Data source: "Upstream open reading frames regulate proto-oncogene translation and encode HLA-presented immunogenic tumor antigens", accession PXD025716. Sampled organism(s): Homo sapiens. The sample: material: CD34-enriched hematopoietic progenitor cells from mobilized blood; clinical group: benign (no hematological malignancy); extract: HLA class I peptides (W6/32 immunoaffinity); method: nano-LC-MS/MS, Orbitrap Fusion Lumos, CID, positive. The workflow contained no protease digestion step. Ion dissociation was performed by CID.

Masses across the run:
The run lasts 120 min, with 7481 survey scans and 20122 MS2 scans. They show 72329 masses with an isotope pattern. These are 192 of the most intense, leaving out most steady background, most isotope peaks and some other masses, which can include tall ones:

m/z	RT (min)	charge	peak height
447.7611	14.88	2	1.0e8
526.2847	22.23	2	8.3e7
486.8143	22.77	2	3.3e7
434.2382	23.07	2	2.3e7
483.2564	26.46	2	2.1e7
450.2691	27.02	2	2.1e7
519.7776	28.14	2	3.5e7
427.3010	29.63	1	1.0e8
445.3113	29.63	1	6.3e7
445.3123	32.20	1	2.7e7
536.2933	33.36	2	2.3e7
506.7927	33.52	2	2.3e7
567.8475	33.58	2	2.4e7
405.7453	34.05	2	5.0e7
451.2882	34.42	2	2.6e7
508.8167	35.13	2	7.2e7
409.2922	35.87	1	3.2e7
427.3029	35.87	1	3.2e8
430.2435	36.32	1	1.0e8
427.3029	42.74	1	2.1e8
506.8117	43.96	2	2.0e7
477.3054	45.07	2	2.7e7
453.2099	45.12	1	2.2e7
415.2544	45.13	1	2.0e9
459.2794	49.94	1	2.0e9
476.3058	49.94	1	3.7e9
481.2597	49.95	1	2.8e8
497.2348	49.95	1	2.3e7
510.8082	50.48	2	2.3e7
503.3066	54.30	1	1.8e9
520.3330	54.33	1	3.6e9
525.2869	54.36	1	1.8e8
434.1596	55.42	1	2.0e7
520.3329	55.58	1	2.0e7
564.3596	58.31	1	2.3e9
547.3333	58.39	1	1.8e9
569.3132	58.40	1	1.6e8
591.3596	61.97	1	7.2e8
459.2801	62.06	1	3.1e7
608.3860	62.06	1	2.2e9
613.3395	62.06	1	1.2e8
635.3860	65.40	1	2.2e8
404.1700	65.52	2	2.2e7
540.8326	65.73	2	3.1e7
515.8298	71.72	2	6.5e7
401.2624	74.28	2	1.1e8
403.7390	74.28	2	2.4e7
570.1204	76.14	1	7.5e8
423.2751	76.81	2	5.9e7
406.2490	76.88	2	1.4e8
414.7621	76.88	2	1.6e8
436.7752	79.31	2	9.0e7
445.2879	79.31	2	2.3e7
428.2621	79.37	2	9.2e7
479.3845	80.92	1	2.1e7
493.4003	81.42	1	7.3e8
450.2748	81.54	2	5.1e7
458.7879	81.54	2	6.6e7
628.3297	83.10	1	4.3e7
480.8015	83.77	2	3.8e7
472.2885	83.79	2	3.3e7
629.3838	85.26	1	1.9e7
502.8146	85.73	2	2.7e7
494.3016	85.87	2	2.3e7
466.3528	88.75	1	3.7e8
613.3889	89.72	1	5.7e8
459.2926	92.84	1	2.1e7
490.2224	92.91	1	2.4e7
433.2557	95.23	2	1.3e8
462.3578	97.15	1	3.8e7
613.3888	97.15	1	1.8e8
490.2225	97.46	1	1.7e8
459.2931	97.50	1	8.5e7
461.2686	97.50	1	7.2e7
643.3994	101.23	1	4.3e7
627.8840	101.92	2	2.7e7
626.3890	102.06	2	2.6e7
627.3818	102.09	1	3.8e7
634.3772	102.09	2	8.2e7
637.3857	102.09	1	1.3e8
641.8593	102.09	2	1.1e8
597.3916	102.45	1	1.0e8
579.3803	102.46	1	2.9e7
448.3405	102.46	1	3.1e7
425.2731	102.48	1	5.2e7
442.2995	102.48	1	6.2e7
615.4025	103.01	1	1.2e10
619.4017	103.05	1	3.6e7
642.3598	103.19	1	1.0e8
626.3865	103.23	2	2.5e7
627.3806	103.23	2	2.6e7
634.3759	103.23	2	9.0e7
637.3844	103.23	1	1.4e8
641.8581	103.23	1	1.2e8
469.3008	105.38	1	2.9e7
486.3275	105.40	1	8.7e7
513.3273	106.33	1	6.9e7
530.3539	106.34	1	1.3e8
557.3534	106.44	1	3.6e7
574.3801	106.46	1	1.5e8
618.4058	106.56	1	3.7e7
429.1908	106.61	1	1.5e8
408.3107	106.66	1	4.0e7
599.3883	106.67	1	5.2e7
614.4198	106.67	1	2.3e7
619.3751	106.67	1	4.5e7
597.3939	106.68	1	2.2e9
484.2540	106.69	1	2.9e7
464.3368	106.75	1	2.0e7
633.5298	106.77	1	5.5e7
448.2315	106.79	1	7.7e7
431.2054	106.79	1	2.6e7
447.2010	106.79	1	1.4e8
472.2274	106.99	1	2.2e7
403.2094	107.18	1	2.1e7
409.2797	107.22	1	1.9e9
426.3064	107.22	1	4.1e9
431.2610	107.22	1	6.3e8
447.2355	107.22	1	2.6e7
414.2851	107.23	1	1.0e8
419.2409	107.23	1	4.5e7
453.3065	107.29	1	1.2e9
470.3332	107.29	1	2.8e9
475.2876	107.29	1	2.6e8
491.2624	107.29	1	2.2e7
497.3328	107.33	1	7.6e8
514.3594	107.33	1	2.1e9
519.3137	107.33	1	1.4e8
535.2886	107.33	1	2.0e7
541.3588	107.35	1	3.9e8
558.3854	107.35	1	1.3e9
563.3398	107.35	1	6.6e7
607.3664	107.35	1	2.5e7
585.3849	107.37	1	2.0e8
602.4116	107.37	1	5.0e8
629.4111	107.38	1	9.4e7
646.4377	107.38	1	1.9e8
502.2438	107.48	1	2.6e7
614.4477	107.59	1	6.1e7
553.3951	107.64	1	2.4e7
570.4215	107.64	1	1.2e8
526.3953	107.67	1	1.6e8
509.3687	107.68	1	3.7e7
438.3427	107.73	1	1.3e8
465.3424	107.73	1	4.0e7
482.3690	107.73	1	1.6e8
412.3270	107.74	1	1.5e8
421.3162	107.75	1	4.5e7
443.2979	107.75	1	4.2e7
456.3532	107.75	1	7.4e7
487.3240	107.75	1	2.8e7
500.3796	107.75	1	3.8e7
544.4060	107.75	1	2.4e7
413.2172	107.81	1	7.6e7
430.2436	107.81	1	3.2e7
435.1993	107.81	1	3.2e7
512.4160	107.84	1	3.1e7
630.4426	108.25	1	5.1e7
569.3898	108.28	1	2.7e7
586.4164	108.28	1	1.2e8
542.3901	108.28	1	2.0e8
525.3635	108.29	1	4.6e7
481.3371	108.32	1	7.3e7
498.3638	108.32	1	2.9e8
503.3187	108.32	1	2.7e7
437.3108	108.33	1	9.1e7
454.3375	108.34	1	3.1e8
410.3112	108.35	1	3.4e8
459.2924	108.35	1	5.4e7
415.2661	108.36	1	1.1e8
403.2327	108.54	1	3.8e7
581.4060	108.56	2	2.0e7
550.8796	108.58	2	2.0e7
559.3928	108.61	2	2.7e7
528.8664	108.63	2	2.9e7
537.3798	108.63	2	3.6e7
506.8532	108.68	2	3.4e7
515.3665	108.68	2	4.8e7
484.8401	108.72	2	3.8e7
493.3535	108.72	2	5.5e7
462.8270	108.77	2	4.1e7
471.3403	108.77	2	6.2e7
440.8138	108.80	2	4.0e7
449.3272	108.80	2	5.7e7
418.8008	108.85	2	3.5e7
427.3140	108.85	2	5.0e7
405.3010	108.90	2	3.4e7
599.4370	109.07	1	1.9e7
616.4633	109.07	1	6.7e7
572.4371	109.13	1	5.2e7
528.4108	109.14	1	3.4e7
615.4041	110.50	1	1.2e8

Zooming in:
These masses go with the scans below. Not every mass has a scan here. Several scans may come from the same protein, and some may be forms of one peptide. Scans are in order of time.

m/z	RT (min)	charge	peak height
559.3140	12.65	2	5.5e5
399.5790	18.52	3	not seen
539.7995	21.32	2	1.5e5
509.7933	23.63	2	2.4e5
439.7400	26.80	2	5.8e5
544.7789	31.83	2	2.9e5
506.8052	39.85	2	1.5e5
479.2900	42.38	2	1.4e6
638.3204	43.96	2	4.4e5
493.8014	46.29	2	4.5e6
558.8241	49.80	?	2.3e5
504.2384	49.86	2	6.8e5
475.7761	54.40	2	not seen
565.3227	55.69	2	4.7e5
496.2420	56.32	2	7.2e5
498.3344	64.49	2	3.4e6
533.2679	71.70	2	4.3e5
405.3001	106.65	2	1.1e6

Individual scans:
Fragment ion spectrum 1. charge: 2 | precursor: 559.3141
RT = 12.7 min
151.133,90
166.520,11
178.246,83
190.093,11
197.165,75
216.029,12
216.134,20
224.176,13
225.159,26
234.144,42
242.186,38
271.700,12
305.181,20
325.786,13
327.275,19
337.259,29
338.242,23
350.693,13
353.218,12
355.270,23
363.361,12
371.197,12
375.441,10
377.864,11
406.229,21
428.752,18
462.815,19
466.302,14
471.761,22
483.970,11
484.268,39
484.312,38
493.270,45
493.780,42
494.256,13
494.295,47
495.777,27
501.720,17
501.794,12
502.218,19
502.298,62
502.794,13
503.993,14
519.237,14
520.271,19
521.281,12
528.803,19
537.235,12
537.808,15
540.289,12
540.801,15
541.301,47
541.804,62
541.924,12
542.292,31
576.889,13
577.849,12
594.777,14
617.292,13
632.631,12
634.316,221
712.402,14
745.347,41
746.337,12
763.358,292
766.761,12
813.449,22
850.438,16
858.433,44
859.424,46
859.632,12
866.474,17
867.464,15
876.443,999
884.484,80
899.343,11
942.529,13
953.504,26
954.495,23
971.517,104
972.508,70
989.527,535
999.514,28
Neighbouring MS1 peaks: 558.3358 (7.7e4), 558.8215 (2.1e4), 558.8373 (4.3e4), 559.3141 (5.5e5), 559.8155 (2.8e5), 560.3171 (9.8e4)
Ranking:
1) KIIENNTASK (secure)
Assignments: 234.144 -> y2 | 305.181 -> y3 | 406.229 -> y4 | 520.271 -> y5 | 634.316 -> y6 | 763.358 -> y7 | 876.443 -> y8 | 989.527 -> y9 | 242.186 -> b2 | 355.270 -> b3 | 484.312 -> b4 | 712.402 -> b6 | 813.449 -> b7 | 884.484 -> b8 | 971.517 -> b9 | 216.134 -> y2-H2O | 617.292 -> y6-NH3 | 745.347 -> y7-H2O | 746.337 -> y7-NH3 | 858.433 -> y8-H2O | 859.424 -> y8-NH3 | 972.508 -> y9-NH3 | 224.176 -> b2-H2O | 225.159 -> b2-NH3 | 337.259 -> b3-H2O | 338.242 -> b3-NH3 | 466.302 -> b4-H2O | 866.474 -> b8-H2O | 867.464 -> b8-NH3 | 953.504 -> b9-H2O | 954.495 -> b9-NH3 | 327.275 -> a3

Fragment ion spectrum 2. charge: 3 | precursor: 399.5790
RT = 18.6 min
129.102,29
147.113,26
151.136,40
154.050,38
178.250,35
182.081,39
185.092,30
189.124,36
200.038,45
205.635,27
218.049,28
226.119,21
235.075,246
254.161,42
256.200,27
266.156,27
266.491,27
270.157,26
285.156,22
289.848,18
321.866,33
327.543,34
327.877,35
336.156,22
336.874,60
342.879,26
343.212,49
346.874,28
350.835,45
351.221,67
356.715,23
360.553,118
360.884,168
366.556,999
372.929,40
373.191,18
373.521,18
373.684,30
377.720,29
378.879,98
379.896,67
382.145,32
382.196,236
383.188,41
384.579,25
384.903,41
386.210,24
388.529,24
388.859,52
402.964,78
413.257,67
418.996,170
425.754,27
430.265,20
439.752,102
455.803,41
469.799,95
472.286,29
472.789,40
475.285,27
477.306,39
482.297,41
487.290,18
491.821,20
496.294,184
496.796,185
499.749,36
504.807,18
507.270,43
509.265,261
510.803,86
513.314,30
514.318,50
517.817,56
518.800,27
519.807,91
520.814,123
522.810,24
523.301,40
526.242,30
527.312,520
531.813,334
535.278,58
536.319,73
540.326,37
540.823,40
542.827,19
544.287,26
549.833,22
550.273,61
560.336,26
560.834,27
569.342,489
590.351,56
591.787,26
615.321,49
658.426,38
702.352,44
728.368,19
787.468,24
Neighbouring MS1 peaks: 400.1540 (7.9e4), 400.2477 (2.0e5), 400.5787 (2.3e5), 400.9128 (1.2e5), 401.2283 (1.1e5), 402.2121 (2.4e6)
Ranking:
1) RPRETRVIAV (probable)
Assignments: 189.124 -> y2 | 658.426 -> y6 | 787.468 -> y7 | 472.286 -> y8 2+ | 520.814 -> y9 2+ | 254.161 -> b2 | 205.635 -> b3 2+ | 270.157 -> b4 2+ | 504.807 -> b8 2+ | 540.326 -> b9 2+ | 439.752 -> b7-NH3 2+ | 496.294 -> b8-NH3 2+ | 531.813 -> b9-NH3 2+ | 496.796 -> b8-NH3 2+ isotope | 540.823 -> b9 2+ isotope

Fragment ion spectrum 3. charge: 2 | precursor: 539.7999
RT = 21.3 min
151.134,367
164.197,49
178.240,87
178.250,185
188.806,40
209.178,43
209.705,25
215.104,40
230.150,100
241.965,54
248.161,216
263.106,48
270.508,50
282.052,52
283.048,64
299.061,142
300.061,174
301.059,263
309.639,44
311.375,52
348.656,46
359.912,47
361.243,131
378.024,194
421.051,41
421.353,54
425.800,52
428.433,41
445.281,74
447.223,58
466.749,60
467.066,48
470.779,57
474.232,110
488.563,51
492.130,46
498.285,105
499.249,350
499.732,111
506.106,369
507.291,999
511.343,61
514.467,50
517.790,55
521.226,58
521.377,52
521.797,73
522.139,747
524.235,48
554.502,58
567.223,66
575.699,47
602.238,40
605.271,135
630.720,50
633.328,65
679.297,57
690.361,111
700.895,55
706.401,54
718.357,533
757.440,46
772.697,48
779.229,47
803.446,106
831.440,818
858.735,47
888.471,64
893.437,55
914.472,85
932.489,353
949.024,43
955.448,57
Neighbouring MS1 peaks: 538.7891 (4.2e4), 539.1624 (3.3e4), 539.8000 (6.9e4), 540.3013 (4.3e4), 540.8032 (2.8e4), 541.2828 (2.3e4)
Ranking:
1) RSTEMILTK (secure)
Assignments: 248.161 -> y2 | 361.243 -> y3 | 474.232 -> b4 | 605.271 -> b5 | 718.357 -> b6 | 831.440 -> b7 | 932.489 -> b8 | 466.749 -> b8 2+ | 230.150 -> y2-H2O | 914.472 -> b8-H2O | 690.361 -> a6 | 803.446 -> a7

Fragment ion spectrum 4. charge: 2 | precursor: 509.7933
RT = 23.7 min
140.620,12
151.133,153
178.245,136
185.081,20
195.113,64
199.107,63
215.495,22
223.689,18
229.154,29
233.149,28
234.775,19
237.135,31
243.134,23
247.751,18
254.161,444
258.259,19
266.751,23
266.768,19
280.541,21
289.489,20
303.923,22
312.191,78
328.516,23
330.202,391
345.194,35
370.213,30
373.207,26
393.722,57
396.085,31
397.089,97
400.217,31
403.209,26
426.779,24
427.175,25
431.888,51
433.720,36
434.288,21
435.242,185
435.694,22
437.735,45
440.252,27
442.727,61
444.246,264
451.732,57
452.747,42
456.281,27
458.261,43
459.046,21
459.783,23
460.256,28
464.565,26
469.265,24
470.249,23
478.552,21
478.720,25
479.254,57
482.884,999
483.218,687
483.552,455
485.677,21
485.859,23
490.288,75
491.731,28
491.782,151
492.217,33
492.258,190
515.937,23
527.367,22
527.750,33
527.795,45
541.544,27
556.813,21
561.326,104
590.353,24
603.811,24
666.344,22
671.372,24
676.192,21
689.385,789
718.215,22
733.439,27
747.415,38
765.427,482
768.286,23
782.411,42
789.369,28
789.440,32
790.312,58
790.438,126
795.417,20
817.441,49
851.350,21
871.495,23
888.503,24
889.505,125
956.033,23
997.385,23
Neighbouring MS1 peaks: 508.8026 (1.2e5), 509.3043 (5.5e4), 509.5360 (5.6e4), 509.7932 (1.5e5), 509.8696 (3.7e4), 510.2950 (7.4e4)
Ranking:
1) RPHVAQPTL (probable)
2) PRHVAQPTL (outside chance)
These differ by one swap of neighbours.
Assignments, taking the likeliest candidate: 233.149 -> y2 | 330.202 -> y3 | 458.261 -> y4 | 765.427 -> y7 | 254.161 -> b2 | 490.288 -> b4 | 561.326 -> b5 | 689.385 -> b6 | 345.194 -> b6 2+ | 393.722 -> b7 2+ | 444.246 -> b8 2+ | 312.191 -> y3-H2O | 440.252 -> y4-H2O | 747.415 -> y7-H2O | 237.135 -> b2-NH3 | 373.207 -> b3-H2O | 671.372 -> b6-H2O | 435.242 -> b8-H2O 2+

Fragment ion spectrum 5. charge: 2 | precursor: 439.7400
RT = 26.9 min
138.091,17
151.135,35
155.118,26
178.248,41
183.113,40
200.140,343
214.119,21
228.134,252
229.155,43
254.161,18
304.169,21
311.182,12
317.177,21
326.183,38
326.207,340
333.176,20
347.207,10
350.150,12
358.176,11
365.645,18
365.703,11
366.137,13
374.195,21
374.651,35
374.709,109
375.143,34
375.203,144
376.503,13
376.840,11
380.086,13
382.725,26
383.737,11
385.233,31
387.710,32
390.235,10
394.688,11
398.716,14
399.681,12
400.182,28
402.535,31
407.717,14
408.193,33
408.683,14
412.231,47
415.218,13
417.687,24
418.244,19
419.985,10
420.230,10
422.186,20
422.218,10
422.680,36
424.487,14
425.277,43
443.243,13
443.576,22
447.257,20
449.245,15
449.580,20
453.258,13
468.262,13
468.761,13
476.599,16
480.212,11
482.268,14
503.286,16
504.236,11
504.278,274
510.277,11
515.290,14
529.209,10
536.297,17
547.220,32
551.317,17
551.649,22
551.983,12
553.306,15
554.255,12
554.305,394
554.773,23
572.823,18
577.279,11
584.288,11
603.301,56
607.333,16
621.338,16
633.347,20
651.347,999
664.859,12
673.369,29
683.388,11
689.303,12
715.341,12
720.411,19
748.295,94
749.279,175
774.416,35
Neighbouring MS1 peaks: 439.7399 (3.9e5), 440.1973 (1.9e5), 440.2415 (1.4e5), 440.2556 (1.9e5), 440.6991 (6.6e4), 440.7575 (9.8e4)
Ranking:
1) NLFGGTAAK (secure)
Assignments: 390.235 -> y4 | 447.257 -> y5 | 504.278 -> y6 | 651.347 -> y7 | 228.134 -> b2 | 375.203 -> b3 | 358.176 -> b3-NH3 | 715.341 -> b8-NH3 | 200.140 -> a2 | 347.207 -> a3
Likely also present: SPSGAM(+15.99)SNL (2+), giving 333.176 -> y3 | 400.182 -> b5 | 480.212 -> y4 | 547.220 -> b6 | 748.295 -> b8

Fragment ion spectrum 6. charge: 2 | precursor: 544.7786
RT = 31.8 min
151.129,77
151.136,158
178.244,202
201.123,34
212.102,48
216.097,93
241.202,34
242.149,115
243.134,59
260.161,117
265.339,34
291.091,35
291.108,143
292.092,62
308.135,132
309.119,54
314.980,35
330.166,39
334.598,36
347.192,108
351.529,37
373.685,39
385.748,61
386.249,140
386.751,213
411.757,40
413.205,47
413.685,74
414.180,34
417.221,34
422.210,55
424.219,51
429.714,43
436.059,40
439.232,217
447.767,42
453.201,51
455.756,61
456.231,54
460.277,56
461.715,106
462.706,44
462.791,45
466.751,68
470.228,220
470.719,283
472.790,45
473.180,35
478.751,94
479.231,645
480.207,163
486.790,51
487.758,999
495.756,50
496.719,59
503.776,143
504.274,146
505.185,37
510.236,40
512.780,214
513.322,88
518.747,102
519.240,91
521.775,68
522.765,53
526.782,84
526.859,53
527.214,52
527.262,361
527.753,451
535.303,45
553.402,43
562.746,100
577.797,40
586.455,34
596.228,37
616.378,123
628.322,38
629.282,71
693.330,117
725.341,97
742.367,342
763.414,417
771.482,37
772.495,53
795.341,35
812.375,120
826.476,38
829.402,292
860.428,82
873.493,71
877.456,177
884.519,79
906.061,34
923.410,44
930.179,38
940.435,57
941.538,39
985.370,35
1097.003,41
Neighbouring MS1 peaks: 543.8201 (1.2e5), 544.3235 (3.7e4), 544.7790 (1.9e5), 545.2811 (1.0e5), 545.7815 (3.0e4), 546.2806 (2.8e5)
Ranking:
1) NPNM(+15.99)RLSQL (secure)
Assignments: 260.161 -> y2 | 347.192 -> y3 | 460.277 -> y4 | 616.378 -> y5 | 763.414 -> y6 | 877.456 -> y7 | 439.232 -> y7 2+ | 487.758 -> y8 2+ | 212.102 -> b2 | 473.180 -> b4 | 629.282 -> b5 | 742.367 -> b6 | 829.402 -> b7 | 479.231 -> b8 2+ | 242.149 -> y2-H2O | 243.134 -> y2-NH3 | 330.166 -> y3-NH3 | 860.428 -> y7-NH3 | 455.756 -> y8-CH4SO 2+ | 478.751 -> y8-H2O 2+ | 308.135 -> b3-H2O | 309.119 -> b3-NH3 | 725.341 -> b6-NH3 | 812.375 -> b7-NH3 | 940.435 -> b8-NH3 | 470.228 -> b8-H2O 2+ | 470.719 -> b8-NH3 2+ | 512.780 -> precursor-CH4SO 2+ | 201.123 -> int. LS | 216.097 -> int. SQ | 628.322 -> int. PNM(+15.99)RL

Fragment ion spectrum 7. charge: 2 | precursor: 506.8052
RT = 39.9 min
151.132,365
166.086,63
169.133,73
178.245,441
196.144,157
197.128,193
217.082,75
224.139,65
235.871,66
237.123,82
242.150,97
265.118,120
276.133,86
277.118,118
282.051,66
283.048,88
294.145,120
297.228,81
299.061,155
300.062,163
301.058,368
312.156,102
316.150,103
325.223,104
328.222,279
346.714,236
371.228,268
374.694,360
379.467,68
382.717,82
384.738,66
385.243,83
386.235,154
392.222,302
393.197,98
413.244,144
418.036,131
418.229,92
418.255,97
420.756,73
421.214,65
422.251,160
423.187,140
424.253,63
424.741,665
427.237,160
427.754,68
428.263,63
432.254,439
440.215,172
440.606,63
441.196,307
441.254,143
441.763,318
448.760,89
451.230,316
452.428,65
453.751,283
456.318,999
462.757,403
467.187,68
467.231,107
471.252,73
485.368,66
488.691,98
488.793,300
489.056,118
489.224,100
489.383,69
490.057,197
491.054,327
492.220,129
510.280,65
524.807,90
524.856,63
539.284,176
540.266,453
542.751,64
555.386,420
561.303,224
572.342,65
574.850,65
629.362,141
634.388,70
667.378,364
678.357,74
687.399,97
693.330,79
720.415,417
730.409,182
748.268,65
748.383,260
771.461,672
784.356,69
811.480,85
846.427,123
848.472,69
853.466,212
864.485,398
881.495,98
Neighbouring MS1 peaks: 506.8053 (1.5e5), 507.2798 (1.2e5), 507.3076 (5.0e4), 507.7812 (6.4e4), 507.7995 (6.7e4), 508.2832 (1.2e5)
Ranking:
1) QISEVKPVL (secure)
Assignments: 328.222 -> y3 | 456.318 -> y4 | 555.386 -> y5 | 771.461 -> y7 | 386.235 -> y7 2+ | 242.150 -> b2 | 441.254 -> b8 2+ | 224.139 -> b2-H2O | 312.156 -> b3-NH3 | 440.215 -> b4-H2O | 441.196 -> b4-NH3 | 539.284 -> b5-H2O | 540.266 -> b5-NH3 | 667.378 -> b6-H2O | 382.717 -> b7-H2O 2+ | 864.485 -> b8-NH3 | 432.254 -> b8-H2O 2+ | 316.150 -> int. SEV | 325.223 -> int. VKP

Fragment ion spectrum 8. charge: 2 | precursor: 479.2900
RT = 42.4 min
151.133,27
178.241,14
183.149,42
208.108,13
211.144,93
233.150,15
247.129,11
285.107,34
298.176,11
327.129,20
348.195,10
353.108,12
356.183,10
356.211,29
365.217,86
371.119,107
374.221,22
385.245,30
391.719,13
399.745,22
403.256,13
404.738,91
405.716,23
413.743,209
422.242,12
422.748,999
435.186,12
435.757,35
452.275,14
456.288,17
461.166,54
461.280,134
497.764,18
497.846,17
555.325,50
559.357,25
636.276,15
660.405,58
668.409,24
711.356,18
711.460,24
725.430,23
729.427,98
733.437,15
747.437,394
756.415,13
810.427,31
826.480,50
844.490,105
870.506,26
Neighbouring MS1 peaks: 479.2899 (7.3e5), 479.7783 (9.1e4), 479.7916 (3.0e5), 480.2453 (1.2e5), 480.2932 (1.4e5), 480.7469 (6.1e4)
Ranking:
1) LPSTRLGTL (secure)
Assignments: 233.150 -> y2 | 403.256 -> y4 | 559.357 -> y5 | 660.405 -> y6 | 747.437 -> y7 | 374.221 -> y7 2+ | 844.490 -> y8 | 422.748 -> y8 2+ | 211.144 -> b2 | 298.176 -> b3 | 555.325 -> b5 | 668.409 -> b6 | 725.430 -> b7 | 826.480 -> b8 | 413.743 -> b8 2+ | 385.245 -> y4-H2O | 729.427 -> y7-H2O | 365.217 -> y7-H2O 2+ | 404.738 -> b8-H2O 2+ | 183.149 -> a2

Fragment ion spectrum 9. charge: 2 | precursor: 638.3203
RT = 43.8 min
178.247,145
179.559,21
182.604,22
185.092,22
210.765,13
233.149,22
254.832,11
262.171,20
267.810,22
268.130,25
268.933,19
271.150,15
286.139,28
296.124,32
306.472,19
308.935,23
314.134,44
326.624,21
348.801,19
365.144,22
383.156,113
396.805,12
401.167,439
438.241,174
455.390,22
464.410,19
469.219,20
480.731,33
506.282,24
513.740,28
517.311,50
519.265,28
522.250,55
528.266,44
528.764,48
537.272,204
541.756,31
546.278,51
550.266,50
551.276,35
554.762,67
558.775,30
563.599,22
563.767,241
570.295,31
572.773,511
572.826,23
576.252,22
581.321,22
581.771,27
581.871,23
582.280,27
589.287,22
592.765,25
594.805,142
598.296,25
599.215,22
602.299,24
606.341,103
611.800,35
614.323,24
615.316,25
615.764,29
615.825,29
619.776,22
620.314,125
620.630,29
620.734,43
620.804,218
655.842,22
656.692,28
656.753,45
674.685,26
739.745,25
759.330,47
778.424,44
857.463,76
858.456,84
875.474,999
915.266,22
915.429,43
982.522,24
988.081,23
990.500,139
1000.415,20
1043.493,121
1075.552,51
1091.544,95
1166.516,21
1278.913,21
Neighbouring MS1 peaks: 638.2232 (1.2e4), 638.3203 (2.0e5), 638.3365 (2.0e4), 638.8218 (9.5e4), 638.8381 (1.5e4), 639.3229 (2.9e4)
Ranking:
1) SPTDPFNRQTL (secure)
Assignments: 233.149 -> y2 | 517.311 -> y4 | 778.424 -> y6 | 875.474 -> y7 | 438.241 -> y7 2+ | 990.500 -> y8 | 1091.544 -> y9 | 546.278 -> y9 2+ | 594.805 -> y10 2+ | 185.092 -> b2 | 286.139 -> b3 | 401.167 -> b4 | 759.330 -> b7 | 915.429 -> b8 | 1043.493 -> b9 | 522.250 -> b9 2+ | 572.773 -> b10 2+ | 614.323 -> y5-NH3 | 857.463 -> y7-H2O | 858.456 -> y7-NH3 | 537.272 -> y9-H2O 2+ | 268.130 -> b3-H2O | 383.156 -> b4-H2O | 513.740 -> b9-NH3 2+ | 563.767 -> b10-H2O 2+ | 271.150 -> int. NR | 296.124 -> int. PTD-H2O | 314.134 -> int. PTD

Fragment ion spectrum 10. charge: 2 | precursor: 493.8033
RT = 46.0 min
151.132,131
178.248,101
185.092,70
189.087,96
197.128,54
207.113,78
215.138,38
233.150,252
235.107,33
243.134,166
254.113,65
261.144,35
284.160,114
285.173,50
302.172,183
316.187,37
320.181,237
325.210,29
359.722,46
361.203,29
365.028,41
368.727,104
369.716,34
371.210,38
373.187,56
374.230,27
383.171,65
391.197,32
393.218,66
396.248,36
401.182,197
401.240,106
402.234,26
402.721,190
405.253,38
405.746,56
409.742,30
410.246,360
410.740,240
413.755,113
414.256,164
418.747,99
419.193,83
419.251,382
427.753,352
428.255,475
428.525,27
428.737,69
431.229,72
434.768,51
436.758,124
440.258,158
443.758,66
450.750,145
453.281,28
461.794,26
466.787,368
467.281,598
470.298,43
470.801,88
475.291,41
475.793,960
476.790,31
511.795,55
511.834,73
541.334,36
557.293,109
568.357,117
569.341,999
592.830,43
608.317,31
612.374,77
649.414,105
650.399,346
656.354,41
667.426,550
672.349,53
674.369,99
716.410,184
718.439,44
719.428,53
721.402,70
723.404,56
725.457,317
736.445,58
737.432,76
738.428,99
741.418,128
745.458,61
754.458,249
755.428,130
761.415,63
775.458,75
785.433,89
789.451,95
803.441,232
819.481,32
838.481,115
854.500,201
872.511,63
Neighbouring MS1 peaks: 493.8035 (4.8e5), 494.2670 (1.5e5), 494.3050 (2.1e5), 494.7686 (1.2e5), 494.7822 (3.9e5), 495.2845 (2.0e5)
Ranking:
1) QLRGLVSTL (secure)
Assignments: 233.150 -> y2 | 320.181 -> y3 | 419.251 -> y4 | 745.458 -> y7 | 568.357 -> b5 | 667.426 -> b6 | 754.458 -> b7 | 428.255 -> b8 2+ | 215.138 -> y2-H2O | 302.172 -> y3-H2O | 401.240 -> y4-H2O | 649.414 -> b6-H2O | 650.399 -> b6-NH3 | 325.210 -> b6-H2O 2+ | 736.445 -> b7-H2O | 737.432 -> b7-NH3 | 368.727 -> b7-H2O 2+ | 838.481 -> b8-NH3
Likely also present: LPKTTALEL (2+), giving 261.144 -> y2 | 374.230 -> y3 | 541.334 -> b5 | 612.374 -> b6 | 725.457 -> b7 | 775.458 -> y7 | 854.500 -> b8 | 872.511 -> y8

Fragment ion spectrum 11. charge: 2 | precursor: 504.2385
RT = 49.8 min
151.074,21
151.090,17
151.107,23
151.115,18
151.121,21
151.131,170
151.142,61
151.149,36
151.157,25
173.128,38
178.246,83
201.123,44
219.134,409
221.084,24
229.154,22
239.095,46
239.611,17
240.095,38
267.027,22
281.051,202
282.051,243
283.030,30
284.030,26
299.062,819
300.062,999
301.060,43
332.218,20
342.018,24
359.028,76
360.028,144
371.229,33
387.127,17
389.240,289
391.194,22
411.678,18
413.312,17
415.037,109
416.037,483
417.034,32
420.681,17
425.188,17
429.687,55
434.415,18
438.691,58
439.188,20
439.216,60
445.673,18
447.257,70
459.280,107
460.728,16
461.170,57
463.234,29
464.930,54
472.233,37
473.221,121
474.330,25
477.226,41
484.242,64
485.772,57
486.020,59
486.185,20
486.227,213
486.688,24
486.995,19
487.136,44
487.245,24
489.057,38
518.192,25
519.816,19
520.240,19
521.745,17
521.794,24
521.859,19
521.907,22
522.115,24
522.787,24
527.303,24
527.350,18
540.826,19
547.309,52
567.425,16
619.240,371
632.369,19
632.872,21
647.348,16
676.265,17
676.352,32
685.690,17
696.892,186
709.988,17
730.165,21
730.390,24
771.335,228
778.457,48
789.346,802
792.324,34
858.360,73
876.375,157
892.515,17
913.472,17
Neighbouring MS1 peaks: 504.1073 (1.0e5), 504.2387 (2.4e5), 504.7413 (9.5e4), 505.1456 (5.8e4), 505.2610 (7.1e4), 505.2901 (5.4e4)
Ranking:
1) SPM(+15.99)EGTGISL (secure)
Assignments: 219.134 -> y2 | 332.218 -> y3 | 389.240 -> y4 | 547.309 -> y6 | 676.352 -> y7 | 461.170 -> b4 | 518.192 -> b5 | 619.240 -> b6 | 676.265 -> b7 | 789.346 -> b8 | 876.375 -> b9 | 201.123 -> y2-H2O | 371.229 -> y4-H2O | 771.335 -> b8-H2O | 858.360 -> b9-H2O

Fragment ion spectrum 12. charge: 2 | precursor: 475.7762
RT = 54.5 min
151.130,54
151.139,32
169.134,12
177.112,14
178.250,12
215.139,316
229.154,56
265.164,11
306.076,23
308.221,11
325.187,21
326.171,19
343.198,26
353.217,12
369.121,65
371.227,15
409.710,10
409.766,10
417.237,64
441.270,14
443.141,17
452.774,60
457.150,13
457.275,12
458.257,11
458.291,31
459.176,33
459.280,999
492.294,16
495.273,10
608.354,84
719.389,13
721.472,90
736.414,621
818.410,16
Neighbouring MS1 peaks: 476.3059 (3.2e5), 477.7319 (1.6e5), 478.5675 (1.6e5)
Ranking:
1) FPHLLQPV (secure)
Assignments: 215.139 -> y2 | 343.198 -> y3 | 495.273 -> b4 | 608.354 -> b5 | 736.414 -> b6 | 417.237 -> b7 2+ | 325.187 -> y3-H2O | 326.171 -> y3-NH3 | 719.389 -> b6-NH3 | 492.294 -> int. HLLQ

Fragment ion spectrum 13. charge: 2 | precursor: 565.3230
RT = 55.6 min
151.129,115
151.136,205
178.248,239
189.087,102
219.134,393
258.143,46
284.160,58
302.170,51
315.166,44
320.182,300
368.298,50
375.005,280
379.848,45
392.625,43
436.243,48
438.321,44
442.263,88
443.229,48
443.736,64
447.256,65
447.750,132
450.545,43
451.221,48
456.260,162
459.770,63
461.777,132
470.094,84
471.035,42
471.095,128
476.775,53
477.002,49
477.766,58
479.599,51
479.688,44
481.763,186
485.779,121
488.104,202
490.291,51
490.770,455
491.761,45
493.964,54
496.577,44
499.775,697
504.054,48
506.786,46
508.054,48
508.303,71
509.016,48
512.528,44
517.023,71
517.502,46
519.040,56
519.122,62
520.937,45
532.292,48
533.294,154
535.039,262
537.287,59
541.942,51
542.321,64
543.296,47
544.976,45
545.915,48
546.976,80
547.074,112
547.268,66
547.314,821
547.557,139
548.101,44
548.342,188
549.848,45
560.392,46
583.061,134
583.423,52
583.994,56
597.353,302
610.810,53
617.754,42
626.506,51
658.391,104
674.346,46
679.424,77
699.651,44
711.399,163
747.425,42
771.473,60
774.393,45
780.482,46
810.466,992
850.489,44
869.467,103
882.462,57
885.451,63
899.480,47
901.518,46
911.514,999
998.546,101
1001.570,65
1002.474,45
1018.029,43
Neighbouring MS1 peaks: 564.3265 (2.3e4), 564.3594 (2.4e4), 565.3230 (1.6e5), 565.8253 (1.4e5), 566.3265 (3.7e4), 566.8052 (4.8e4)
Ranking:
1) MPRIVNVTSL (secure)
Assignments: 219.134 -> y2 | 320.182 -> y3 | 533.294 -> y5 | 597.353 -> b5 | 711.399 -> b6 | 810.466 -> b7 | 911.514 -> b8 | 456.260 -> b8 2+ | 998.546 -> b9 | 499.775 -> b9 2+ | 302.170 -> y3-H2O | 447.256 -> b8-H2O 2+ | 447.750 -> b8-NH3 2+ | 490.770 -> b9-H2O 2+ | 189.087 -> int. TS | 315.166 -> int. NVT | 679.424 -> int. PRIVNV

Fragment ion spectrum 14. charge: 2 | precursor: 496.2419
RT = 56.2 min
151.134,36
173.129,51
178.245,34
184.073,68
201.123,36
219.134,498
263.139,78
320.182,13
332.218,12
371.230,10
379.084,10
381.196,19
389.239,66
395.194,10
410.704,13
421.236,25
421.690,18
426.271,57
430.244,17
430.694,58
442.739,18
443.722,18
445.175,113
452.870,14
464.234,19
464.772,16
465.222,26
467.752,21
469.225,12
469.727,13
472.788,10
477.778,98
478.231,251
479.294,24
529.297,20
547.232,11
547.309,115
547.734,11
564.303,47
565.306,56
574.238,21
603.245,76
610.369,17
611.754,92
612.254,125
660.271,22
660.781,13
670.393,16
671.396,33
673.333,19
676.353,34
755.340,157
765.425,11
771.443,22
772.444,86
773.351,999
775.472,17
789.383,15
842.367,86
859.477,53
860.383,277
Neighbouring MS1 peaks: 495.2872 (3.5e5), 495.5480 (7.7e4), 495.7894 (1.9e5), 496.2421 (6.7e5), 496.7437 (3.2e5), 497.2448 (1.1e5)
Compared with scan 11, the neutral mass is about 15.99 Da lighter. The peaks in common include that scan's y2, y3, y4, y6 and y7. Shifted by that mass: scan 11's b4 to 445.175, b6 to 603.245, b7 to 660.271, b8 to 773.351, b9 to 860.383.
Ranking:
1) SPMEGTGISL (secure)
Assignments: 219.134 -> y2 | 332.218 -> y3 | 389.239 -> y4 | 547.309 -> y6 | 676.353 -> y7 | 445.175 -> b4 | 603.245 -> b6 | 660.271 -> b7 | 773.351 -> b8 | 860.383 -> b9 | 201.123 -> y2-H2O | 371.230 -> y4-H2O | 529.297 -> y6-H2O | 789.383 -> y8-H2O | 755.340 -> b8-H2O | 842.367 -> b9-H2O
Likely also present: KPSLPFTSL (2+), giving 320.182 -> y3 | 426.271 -> b4 | 564.303 -> y5 | 670.393 -> b6 | 771.443 -> b7

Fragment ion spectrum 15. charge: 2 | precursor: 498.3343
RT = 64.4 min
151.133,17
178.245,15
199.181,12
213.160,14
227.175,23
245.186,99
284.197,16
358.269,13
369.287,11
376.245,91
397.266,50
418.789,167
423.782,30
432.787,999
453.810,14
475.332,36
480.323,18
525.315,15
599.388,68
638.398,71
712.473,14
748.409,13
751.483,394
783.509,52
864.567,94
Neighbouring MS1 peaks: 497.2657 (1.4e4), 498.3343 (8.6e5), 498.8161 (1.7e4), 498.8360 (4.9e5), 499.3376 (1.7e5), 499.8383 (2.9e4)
Ranking:
1) APRTVLLLL (favoured)
Assignments: 245.186 -> y2 | 358.269 -> y3 | 525.315 -> b5 | 638.398 -> b6 | 751.483 -> b7 | 376.245 -> b7 2+ | 864.567 -> b8 | 432.787 -> b8 2+ | 227.175 -> y2-H2O | 453.810 -> y8-H2O 2+ | 423.782 -> b8-H2O 2+ | 213.160 -> int. VL

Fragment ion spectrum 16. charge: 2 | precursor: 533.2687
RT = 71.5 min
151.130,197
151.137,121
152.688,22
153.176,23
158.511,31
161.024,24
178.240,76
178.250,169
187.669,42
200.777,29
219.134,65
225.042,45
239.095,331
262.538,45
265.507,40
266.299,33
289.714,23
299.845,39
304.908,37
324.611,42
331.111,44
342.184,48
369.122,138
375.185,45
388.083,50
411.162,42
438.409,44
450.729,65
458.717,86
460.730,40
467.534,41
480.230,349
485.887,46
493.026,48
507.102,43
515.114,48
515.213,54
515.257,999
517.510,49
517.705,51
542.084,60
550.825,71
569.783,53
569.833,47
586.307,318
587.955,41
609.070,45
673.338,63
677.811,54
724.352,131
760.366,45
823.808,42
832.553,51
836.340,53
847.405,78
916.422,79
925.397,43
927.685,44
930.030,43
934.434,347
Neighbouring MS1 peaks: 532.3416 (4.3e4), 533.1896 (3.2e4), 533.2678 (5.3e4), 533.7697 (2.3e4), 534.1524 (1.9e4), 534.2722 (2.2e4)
Ranking:
1) IPMPFSSSSL (secure)
Assignments: 219.134 -> y2 | 480.230 -> y5 | 724.352 -> y7 | 342.184 -> b3 | 586.307 -> b5 | 673.338 -> b6 | 760.366 -> b7 | 847.405 -> b8 | 934.434 -> b9 | 375.185 -> y4-H2O | 916.422 -> b9-H2O

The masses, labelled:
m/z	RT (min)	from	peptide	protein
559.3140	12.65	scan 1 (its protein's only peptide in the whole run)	KIIENNTASK	DDX60 (rests on one peptide)
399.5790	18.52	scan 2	RPRETRVIAV	CIITA
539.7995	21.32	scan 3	RSTEMILTK	MGA
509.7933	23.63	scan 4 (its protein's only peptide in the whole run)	RPHVAQPTL	SETMAR (rests on one peptide)
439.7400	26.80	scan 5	NLFGGTAAK	WASHC2A (or a close relative)
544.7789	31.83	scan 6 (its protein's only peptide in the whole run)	NPNM(+15.99)RLSQL	CCDC124 (rests on one peptide)
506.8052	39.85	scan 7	QISEVKPVL	WASHC2A (or a close relative)
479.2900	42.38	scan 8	LPSTRLGTL	SND1
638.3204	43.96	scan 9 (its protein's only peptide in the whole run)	SPTDPFNRQTL	UBE4B (rests on one peptide)
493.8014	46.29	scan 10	QLRGLVSTL	EDC4
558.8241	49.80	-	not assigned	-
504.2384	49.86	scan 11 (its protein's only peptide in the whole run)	SPM(+15.99)EGTGISL	NCOA1 (rests on one peptide)
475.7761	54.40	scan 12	FPHLLQPV	CSE1L
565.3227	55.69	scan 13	MPRIVNVTSL	MGA
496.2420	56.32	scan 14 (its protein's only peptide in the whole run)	SPMEGTGISL	NCOA1 (rests on one peptide)
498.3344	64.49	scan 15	APRTVLLLL (uncertain)	HLA-B, if the peptide is right
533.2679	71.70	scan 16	IPMPFSSSSL	CIITA
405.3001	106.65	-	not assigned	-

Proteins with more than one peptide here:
- Scans 2 and 16: 2 peptides of MHC class II transactivator (CIITA, P33076). These scans cover residues 208-217 and 409-418 of its 1130 residues.
- Scans 3 and 13: 2 peptides of MAX gene-associated protein (MGA, Q8IWI9). These scans cover residues 91-99 and 2648-2657 of its 3065 residues.
- Scans 5 and 7: 2 peptides of WASH complex subunit 2A (WASHC2A, Q641Q2). These scans cover residues 581-589 and 975-983 of its 1341 residues. Each could also come from a close relative.